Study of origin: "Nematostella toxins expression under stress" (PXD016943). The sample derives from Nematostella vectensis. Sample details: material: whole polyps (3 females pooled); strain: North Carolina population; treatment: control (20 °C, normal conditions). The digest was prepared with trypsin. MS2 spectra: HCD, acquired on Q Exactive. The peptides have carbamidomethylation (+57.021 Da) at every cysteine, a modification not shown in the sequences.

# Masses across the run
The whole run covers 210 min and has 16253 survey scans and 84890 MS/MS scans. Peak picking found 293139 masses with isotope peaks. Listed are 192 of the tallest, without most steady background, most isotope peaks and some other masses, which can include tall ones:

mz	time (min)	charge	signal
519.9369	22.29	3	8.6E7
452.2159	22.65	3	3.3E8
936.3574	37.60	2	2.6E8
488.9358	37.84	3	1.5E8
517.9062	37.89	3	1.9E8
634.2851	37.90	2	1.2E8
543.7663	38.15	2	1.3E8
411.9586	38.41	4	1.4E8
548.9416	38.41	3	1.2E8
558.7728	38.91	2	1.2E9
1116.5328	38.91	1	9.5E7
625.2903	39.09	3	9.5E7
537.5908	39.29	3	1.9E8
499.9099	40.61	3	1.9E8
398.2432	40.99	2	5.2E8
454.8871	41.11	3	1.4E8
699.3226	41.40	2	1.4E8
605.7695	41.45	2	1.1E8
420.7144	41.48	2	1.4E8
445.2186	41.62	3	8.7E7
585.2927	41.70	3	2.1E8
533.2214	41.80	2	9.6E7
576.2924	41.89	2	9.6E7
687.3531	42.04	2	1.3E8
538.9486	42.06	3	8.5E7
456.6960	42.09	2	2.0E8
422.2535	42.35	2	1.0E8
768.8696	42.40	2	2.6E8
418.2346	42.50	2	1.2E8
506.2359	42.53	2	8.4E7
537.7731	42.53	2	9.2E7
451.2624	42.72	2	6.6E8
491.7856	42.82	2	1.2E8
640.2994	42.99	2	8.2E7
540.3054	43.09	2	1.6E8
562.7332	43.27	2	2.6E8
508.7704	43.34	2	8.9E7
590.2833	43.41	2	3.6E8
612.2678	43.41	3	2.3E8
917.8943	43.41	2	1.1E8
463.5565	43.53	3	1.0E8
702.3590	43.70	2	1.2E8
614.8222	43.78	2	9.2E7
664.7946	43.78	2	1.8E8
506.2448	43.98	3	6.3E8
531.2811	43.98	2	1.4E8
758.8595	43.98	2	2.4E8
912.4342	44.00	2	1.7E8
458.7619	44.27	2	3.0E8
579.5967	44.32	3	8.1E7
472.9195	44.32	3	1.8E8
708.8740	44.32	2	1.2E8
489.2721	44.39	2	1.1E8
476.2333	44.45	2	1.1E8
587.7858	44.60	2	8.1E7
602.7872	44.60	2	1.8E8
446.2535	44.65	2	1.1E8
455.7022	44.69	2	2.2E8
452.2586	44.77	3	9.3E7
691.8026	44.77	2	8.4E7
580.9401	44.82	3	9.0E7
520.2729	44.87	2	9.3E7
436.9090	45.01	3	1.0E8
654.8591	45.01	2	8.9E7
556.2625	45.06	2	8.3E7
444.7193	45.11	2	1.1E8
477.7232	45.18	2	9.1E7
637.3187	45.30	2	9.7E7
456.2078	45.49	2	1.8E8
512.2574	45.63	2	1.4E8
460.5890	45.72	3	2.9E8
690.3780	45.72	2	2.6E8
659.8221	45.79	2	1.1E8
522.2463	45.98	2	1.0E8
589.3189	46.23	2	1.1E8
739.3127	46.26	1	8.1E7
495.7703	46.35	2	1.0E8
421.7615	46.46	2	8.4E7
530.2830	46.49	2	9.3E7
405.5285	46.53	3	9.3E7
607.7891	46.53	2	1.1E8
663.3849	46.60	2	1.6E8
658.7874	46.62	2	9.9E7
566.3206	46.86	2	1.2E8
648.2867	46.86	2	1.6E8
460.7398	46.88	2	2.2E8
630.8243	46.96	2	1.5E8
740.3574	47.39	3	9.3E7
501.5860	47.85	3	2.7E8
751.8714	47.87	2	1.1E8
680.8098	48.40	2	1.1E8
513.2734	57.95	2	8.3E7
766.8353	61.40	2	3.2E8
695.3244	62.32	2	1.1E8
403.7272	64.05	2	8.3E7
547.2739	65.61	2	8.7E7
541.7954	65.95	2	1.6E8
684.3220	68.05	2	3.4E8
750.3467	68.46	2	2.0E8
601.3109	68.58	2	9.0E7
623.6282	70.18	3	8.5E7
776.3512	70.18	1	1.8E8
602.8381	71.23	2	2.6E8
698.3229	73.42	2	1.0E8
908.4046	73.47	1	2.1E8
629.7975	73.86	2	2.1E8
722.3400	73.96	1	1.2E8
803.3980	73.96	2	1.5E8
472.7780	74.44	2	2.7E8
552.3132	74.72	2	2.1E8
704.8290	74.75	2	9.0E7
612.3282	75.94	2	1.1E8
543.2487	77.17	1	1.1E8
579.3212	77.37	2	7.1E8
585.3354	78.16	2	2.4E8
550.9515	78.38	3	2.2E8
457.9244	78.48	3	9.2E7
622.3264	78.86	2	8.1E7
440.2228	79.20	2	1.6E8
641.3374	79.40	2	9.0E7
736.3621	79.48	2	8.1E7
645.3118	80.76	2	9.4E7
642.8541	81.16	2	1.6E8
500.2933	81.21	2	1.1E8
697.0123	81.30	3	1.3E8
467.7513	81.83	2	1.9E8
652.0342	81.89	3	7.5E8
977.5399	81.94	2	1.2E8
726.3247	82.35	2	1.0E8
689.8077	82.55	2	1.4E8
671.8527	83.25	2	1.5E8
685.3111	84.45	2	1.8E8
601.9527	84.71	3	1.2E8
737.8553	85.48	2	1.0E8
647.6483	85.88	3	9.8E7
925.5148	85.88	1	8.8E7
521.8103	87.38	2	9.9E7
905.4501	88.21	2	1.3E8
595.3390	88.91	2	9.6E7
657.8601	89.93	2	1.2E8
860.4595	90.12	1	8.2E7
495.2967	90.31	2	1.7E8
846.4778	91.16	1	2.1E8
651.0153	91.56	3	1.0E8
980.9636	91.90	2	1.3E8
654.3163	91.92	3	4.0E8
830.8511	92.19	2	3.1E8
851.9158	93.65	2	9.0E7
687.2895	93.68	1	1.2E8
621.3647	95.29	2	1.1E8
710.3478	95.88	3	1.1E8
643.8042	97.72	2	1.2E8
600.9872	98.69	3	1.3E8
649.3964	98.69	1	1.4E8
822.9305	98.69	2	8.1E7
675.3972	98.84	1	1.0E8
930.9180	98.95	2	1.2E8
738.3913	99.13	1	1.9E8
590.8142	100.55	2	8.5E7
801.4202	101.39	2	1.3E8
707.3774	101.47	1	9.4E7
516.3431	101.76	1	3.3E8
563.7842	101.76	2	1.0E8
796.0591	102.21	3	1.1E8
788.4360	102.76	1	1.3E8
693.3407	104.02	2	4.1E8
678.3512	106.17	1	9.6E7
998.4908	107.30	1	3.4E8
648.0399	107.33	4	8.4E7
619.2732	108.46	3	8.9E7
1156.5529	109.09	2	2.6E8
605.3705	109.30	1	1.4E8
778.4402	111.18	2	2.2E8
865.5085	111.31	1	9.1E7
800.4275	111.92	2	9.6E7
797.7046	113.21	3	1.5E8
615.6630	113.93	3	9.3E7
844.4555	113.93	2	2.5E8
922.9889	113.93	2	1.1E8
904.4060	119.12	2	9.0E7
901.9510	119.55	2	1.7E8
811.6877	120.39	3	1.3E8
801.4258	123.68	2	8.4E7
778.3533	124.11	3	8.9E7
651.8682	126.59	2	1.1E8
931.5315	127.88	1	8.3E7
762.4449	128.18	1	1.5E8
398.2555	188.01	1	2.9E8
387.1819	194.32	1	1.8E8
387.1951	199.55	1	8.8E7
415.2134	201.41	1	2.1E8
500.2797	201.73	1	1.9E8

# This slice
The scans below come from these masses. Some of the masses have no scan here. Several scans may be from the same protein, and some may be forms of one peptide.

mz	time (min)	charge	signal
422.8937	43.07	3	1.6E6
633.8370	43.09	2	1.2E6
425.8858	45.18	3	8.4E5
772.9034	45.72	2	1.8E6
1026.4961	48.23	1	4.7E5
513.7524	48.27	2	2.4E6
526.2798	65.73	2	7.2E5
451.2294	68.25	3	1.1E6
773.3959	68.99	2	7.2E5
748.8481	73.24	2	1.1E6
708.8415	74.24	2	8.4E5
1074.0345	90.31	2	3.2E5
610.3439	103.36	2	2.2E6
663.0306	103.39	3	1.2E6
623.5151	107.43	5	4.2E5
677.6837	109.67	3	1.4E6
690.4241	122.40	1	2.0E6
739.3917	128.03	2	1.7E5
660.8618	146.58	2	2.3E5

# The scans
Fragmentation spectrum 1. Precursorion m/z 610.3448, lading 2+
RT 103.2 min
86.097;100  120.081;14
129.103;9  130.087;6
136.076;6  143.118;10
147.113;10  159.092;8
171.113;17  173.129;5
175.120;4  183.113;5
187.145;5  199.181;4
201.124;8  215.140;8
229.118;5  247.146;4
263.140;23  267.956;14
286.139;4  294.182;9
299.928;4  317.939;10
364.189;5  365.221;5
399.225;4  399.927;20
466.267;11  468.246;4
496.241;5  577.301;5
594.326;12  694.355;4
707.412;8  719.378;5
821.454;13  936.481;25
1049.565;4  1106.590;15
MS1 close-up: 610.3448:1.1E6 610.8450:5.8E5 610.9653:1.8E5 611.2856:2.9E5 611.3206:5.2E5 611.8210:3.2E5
Top candidate: LGLDNLQTAFK (prob. 0.99)
What each peak is: 86.097 Imm-L/I, 120.081 Imm-F, 129.103 y1-H2O, 130.087 y1-NH3, 143.118 a2, 147.113 y1, 171.113 b2, 201.124 internal LD-CO, 229.118 internal LD, 286.139 internal GLD, 294.182 y2, 365.221 y3, 399.225 b4, 466.267 y4, 496.241 b5-NH3, 577.301 y5-NH3, 594.326 y5, 707.412 y6, 821.454 y7, 936.481 y8, 1049.565 y9, 1106.590 y10

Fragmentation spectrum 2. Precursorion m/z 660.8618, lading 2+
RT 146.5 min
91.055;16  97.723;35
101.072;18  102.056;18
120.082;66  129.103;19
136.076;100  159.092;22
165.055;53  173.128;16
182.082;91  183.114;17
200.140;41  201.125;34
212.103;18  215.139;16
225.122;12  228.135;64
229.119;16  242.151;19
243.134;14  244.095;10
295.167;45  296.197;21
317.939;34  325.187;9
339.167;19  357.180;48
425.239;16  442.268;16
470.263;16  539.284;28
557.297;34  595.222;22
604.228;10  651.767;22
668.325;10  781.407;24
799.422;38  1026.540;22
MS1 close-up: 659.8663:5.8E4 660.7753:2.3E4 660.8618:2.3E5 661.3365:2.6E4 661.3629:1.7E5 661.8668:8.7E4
Top candidate: LSLQDIELNLY (prob. 0.99)
What each peak is: 101.072 Imm-Q, 102.056 Imm-E, 136.076 Imm-Y, 173.128 a2, 182.082 y1, 183.114 b2-H2O, 200.140 internal LN-CO, 201.125 b2, 215.139 internal IE-CO, 228.135 internal LN, 229.119 internal DI, 242.151 internal LQ, 243.134 internal IE, 244.095 internal QD, 295.167 y2, 296.197 b3-H2O, 357.180 internal LQD, 425.239 b4-NH3, 442.268 b4, 470.263 internal LQDI, 539.284 b5-H2O, 557.297 b5, 781.407 b7-H2O, 799.422 b7

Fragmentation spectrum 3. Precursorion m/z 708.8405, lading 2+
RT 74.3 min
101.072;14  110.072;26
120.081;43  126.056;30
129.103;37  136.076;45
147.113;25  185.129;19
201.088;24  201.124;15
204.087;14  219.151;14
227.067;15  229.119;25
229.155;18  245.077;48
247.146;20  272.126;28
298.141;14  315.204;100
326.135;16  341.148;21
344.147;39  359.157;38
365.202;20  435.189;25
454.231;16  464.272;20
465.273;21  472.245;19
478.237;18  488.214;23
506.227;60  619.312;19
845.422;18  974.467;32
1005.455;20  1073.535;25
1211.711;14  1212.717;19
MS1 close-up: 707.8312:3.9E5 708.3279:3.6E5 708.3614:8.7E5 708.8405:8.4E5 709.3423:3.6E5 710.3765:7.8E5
Top candidate: EDVVEDMQGVPAK (prob. 0.99)
What each peak is: 101.072 Imm-Q, 129.103 y1-H2O, 147.113 y1, 201.124 y2-NH3, 227.067 b2-H2O, 245.077 b2, 315.204 y3, 326.135 b3-H2O, 344.147 b3, 845.422 y8, 974.467 y9, 1073.535 y10

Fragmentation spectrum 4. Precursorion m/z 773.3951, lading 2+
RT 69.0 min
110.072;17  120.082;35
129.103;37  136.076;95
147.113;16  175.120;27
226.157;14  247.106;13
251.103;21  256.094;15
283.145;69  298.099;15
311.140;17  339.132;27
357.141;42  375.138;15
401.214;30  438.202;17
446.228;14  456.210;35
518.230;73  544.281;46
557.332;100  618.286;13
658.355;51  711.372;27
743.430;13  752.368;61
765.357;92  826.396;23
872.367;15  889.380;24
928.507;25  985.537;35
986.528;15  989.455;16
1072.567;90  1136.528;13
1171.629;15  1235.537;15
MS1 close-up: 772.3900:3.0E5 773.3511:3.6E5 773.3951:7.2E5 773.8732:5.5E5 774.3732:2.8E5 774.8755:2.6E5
Top candidate: N(+0.98)GTTVSGGQSVPEAIK (prob. 0.90)
What each peak is: 129.103 y1-H2O, 147.113 y1, 256.094 b3-H2O, 357.141 b4-H2O, 456.210 b5-H2O, 557.332 y5, 743.430 y7, 872.367 b10-H2O, 928.507 y9, 985.537 y10, 989.455 b11, 1072.567 y11, 1171.629 y12

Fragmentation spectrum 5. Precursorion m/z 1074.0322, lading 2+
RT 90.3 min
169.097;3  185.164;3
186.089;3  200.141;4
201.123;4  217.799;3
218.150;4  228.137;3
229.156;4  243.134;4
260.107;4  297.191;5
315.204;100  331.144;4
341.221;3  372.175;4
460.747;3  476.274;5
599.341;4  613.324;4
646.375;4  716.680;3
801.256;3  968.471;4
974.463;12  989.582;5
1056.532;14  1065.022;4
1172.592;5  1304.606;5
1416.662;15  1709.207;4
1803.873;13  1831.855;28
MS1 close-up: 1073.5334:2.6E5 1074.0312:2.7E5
Top candidate: LMSIEREDVVEDMQ(+0.98)GVPAK (prob. 0.40); or LMSIEREDVVEDMQGVPAK at M+1 (prob. 0.40)
Either deamidation, or the instrument picked a heavier isotope.
What each peak is for the leading candidate: 169.097 internal PA, 200.141 y2-H2O, 201.123 y2-NH3, 218.150 y2, 243.134 internal IE, 297.191 y3-H2O, 315.204 y3, 974.463 b8, 1065.022 p-H2O^2, 1172.592 b10, 1416.662 b12

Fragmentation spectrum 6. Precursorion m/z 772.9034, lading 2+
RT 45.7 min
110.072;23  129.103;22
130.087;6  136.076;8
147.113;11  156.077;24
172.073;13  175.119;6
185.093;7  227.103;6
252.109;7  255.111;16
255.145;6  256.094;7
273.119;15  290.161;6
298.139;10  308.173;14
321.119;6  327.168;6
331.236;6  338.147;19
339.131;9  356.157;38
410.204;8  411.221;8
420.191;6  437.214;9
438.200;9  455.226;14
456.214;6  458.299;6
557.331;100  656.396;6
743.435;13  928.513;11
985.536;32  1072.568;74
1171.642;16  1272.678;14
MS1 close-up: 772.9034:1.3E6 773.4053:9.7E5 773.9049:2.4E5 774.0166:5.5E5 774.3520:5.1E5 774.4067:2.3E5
Relative to scan 4, this peptide measures about 0.98 Da lighter. Recurring here: that scan's y1, y5, y7, y9, y10, y11 and y12.
Top candidate: NGTTVSGGQSVPEAIK (prob. 0.99)
What each peak is: 129.103 y1-H2O, 130.087 y1-NH3, 147.113 y1, 172.073 b2, 227.103 internal PE, 255.111 b3-H2O, 256.094 b3-NH3, 273.119 b3, 298.139 internal PEA, 331.236 y3, 356.157 b4-H2O, 455.226 b5-H2O, 456.214 b5-NH3, 557.331 y5, 656.396 y6, 743.435 y7, 928.513 y9, 985.536 y10, 1072.568 y11, 1171.642 y12, 1272.678 y13

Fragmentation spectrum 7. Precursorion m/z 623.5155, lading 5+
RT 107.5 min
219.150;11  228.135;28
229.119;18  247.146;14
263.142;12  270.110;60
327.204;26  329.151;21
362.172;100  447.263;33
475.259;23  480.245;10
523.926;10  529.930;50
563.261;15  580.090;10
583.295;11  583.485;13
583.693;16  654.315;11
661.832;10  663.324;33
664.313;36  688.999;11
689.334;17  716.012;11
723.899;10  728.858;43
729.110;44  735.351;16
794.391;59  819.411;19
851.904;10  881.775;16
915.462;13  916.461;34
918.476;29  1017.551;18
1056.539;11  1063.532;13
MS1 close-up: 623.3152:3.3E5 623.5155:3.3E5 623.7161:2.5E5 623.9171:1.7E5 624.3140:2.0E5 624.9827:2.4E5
Top candidate: VTPGDPLSSLWEKDPSFRDHLATCLDR at M+1 (prob. 0.90)
What each peak is: 270.110 internal PGD, 480.245 internal PGDPL, 529.930 y13^3, 563.261 y4, 664.313 y5, 716.012 y17^3, 735.351 y6, 794.391 y13^2, 851.904 y14^2, 881.775 y22^3

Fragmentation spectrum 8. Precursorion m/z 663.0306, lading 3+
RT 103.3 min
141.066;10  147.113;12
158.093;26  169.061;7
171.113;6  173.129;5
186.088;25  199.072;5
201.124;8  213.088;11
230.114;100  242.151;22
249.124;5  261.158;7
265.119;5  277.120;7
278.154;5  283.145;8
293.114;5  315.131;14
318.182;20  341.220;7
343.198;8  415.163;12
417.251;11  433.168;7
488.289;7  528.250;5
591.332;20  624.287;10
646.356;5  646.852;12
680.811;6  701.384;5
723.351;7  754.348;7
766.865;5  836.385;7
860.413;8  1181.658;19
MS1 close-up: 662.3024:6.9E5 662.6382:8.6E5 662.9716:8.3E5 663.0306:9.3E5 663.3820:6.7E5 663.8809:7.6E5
Top candidate: ESFSLLQPAGPLLDKENK at M+1 (prob. 0.60)
What each peak is: 147.113 y1, 199.072 b2-H2O, 261.158 y2, 433.168 b4-H2O, 591.332 y11^2, 646.356 y12-H2O^2, 646.852 y12-NH3^2, 1181.658 y11

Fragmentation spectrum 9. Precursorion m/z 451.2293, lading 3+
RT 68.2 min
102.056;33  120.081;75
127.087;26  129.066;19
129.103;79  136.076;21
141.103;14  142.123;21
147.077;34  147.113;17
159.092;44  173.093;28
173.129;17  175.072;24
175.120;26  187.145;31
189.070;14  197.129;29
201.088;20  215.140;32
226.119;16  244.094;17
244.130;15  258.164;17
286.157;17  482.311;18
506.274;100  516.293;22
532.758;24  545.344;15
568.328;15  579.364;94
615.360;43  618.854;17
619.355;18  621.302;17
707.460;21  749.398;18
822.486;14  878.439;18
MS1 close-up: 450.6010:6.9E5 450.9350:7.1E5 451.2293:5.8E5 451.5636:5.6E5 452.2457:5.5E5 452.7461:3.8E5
Top candidate: SSLWEKDPSFR (prob. 0.99)
What each peak is: 102.056 Imm-E, 120.081 Imm-F, 147.077 a2, 159.092 Imm-W, 175.072 b2, 175.120 y1, 506.274 y4, 621.302 y5, 749.398 y6, 878.439 y7

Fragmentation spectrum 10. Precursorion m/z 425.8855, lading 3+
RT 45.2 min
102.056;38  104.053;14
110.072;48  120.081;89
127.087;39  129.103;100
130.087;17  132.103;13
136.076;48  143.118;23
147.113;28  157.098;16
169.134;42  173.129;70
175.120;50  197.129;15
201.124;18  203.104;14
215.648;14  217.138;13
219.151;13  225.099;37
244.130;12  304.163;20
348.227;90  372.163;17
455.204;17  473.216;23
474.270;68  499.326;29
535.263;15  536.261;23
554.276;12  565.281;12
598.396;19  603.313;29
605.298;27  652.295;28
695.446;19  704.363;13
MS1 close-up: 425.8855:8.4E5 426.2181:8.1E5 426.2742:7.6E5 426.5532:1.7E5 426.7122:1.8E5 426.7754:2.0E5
Top candidate: SHFTVTEGIER (prob. 0.99)
What each peak is: 102.056 Imm-E, 110.072 Imm-H, 120.081 Imm-F, 175.120 y1, 225.099 b2, 304.163 y2, 455.204 b4-H2O, 473.216 b4, 474.270 y4, 554.276 b5-H2O, 603.313 y5, 704.363 y6

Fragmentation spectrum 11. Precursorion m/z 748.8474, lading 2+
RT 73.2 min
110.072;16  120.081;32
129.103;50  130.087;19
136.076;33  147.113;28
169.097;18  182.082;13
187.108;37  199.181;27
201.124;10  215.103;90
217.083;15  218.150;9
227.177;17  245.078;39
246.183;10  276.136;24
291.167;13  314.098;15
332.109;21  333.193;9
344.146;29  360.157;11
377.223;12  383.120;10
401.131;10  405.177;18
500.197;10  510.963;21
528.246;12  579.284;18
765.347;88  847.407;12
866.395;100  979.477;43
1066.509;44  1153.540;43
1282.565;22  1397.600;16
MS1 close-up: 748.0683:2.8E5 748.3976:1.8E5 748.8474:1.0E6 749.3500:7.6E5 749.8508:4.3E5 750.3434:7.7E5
Top candidate: VDESSLTGESDMVK (prob. 0.99)
What each peak is: 129.103 y1-H2O, 130.087 y1-NH3, 147.113 y1, 187.108 a2, 201.124 internal SL, 215.103 b2, 217.083 internal ES, 245.078 internal DE, 246.183 y2, 314.098 internal DES-H2O, 332.109 internal DES, 344.146 b3, 377.223 y3, 500.197 b5-H2O, 579.284 y5, 765.347 y7, 866.395 y8, 979.477 y9, 1066.509 y10, 1153.540 y11

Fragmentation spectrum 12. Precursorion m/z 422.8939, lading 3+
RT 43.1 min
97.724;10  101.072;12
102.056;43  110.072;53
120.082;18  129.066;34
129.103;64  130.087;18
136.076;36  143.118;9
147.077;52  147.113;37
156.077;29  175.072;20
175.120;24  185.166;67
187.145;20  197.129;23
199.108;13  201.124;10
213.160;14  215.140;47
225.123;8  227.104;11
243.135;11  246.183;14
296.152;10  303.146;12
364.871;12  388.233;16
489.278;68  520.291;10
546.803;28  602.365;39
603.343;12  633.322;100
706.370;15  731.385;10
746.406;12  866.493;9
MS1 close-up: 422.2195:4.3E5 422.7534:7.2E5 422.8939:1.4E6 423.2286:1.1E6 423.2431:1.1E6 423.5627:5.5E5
Top candidate: SSPEDKYTLVK (prob. 0.90)
What each peak is: 102.056 Imm-E, 129.103 y1-H2O, 130.087 y1-NH3, 136.076 Imm-Y, 147.077 a2, 147.113 y1, 175.072 b2, 246.183 y2, 364.871 y9^3, 546.803 y9^2

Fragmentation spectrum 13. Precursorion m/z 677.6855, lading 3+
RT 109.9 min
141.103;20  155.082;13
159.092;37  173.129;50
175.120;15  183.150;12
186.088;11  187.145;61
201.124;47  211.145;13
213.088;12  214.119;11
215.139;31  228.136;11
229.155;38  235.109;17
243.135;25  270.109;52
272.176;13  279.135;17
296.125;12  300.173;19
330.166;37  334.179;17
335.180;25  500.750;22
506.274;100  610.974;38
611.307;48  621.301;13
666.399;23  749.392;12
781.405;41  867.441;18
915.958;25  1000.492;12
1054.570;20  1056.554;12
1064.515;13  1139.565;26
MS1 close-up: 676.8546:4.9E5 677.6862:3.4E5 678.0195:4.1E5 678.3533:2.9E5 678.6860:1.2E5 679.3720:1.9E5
Against scan 9, the neutral mass is about 679.37 Da heavier. Recurring here: scan 9's y1, y4, y5 and y6.
Top candidate: VTPGDPLSSLWEKDPSFR (prob. 0.90)
What each peak is: 159.092 Imm-W, 173.129 a2, 175.120 y1, 201.124 b2, 270.109 internal PGD, 506.274 y4, 610.974 y16^3, 611.307 y16^3+i, 621.301 y5, 749.392 y6, 781.405 y13^2, 915.958 y16^2, 1064.515 y8

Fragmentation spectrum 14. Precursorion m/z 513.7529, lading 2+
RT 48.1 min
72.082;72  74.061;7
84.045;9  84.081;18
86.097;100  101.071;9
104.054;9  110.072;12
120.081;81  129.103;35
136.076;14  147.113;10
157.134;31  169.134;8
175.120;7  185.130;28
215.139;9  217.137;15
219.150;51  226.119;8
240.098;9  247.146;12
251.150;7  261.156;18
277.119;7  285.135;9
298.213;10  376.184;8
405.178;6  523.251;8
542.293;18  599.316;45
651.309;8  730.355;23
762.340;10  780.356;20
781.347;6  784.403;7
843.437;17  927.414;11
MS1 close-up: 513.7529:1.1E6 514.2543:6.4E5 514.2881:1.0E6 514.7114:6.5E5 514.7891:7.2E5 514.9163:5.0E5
Top candidate: VFEQFDNK (prob. 0.99)
What each peak is: 72.082 Imm-V, 84.045 Imm-E-H2O, 84.081 Imm-K-NH3, 101.071 Imm-Q, 120.081 Imm-F, 129.103 y1-H2O, 147.113 y1, 219.150 a2, 247.146 b2, 261.156 y2, 376.184 b3, 405.178 internal FEQ, 523.251 y4, 651.309 b5, 762.340 y6-H2O, 780.356 y6, 927.414 y7

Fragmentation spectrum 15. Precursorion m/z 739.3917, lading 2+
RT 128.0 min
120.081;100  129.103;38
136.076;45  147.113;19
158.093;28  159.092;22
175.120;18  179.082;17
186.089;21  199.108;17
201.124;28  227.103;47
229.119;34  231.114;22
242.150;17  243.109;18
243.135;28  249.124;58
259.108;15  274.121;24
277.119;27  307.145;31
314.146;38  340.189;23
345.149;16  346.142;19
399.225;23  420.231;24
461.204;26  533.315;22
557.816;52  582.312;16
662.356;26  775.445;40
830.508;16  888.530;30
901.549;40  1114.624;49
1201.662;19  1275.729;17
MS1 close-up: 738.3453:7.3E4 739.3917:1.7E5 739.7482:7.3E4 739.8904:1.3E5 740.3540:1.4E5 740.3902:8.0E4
Top candidate: EFSPELLEILCK (prob. 0.99)
What each peak is: 120.081 Imm-F, 129.103 y1-H2O, 147.113 y1, 199.108 internal PE-CO, 227.103 internal PE, 243.135 internal EL, 249.124 a2, 259.108 b2-H2O, 277.119 b2, 307.145 y2, 340.189 internal PEL, 346.142 b3-H2O, 420.231 y3, 461.204 b4, 533.315 y4, 557.816 y9^2, 582.312 internal PELLE, 662.356 y5, 775.445 y6, 888.530 y7, 1114.624 y9, 1201.662 y10

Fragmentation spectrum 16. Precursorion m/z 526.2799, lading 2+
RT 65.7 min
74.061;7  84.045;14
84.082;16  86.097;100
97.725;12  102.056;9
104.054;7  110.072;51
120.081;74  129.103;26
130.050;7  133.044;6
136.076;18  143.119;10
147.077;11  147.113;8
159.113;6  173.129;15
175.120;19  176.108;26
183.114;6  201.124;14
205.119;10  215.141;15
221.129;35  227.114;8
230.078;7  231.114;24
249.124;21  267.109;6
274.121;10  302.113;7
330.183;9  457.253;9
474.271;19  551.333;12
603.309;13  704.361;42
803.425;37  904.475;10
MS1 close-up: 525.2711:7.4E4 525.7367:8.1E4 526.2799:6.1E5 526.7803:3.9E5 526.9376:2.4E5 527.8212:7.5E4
Relative to scan 10, this peptide measures about 224.09 Da lighter. Shared peaks include that scan's y1, y4, y5 and y6. Moved by the same mass: that scan's b4 to 249.124 (b2 here).
Top candidate: FTVTEGIER (prob. 0.99)
What each peak is: 74.061 Imm-T, 84.045 Imm-E-H2O, 86.097 Imm-L/I, 102.056 Imm-E, 120.081 Imm-F, 173.129 internal TV-CO, 175.120 y1, 183.114 internal TV-H2O, 201.124 internal TV, 221.129 a2, 231.114 b2-H2O, 249.124 b2, 330.183 b3-H2O, 474.271 y4, 603.309 y5, 704.361 y6, 803.425 y7, 904.475 y8

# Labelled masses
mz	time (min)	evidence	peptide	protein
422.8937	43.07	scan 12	SSPEDKYTLVK	Cation-transporting P-type ATPase N-terminal domain-containing protein (A7S3I0)
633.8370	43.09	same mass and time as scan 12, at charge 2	SSPEDKYTLVK	Cation-transporting P-type ATPase N-terminal domain-containing protein (A7S3I0)
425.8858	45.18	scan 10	SHFTVTEGIER	Death domain-containing protein (A7RFT1)
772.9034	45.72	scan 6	NGTTVSGGQSVPEAIK	Death domain-containing protein (A7RFT1)
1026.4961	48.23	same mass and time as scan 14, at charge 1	VFEQFDNK	Death domain-containing protein (A7RFT1)
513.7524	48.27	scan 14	VFEQFDNK	Death domain-containing protein (A7RFT1)
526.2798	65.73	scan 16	FTVTEGIER	Death domain-containing protein (A7RFT1)
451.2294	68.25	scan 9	SSLWEKDPSFR	Death domain-containing protein (A7RFT1)
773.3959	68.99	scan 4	N(+0.98)GTTVSGGQSVPEAIK	Death domain-containing protein (A7RFT1)
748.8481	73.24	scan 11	VDESSLTGESDMVK	Cation-transporting P-type ATPase N-terminal domain-containing protein (A7S3I0)
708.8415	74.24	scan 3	EDVVEDMQGVPAK	Death domain-containing protein (A7RFT1)
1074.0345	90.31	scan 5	LMSIEREDVVEDMQ(+0.98)GVPAK (only a guess)	Death domain-containing protein (A7RFT1), if the peptide is right
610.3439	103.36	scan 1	LGLDNLQTAFK	Death domain-containing protein (A7RFT1)
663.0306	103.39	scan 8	ESFSLLQPAGPLLDKENK at M+1 (uncertain)	Death domain-containing protein (A7RFT1), if the peptide is right
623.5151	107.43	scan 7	VTPGDPLSSLWEKDPSFRDHLATCLDR at M+1	Death domain-containing protein (A7RFT1)
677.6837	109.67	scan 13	VTPGDPLSSLWEKDPSFR	Death domain-containing protein (A7RFT1)
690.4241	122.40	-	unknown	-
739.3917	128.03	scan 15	EFSPELLEILCK	Cation-transporting P-type ATPase N-terminal domain-containing protein (A7S3I0)
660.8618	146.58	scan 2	LSLQDIELNLY	Death domain-containing protein (A7RFT1)

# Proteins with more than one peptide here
- Scans 1, 2, 3, 4, 6, 7, 9, 10, 13, 14 and 16: 10 peptides of Death domain-containing protein (NEMVEDRAFT_v1g237924, A7RFT1). These scans cover residues 247-262, 270-280, 294-320, 371-381, 444-451, 486-498 and 506-516 of its 634 residues. Scans 5 and 8 may belong here too.
- Scans 11, 12 and 15: 3 peptides of Cation-transporting P-type ATPase N-terminal domain-containing protein (NEMVEDRAFT_v1g166011, A7S3I0). These scans cover residues 226-239, 474-485 and 742-752 of its 1124 residues.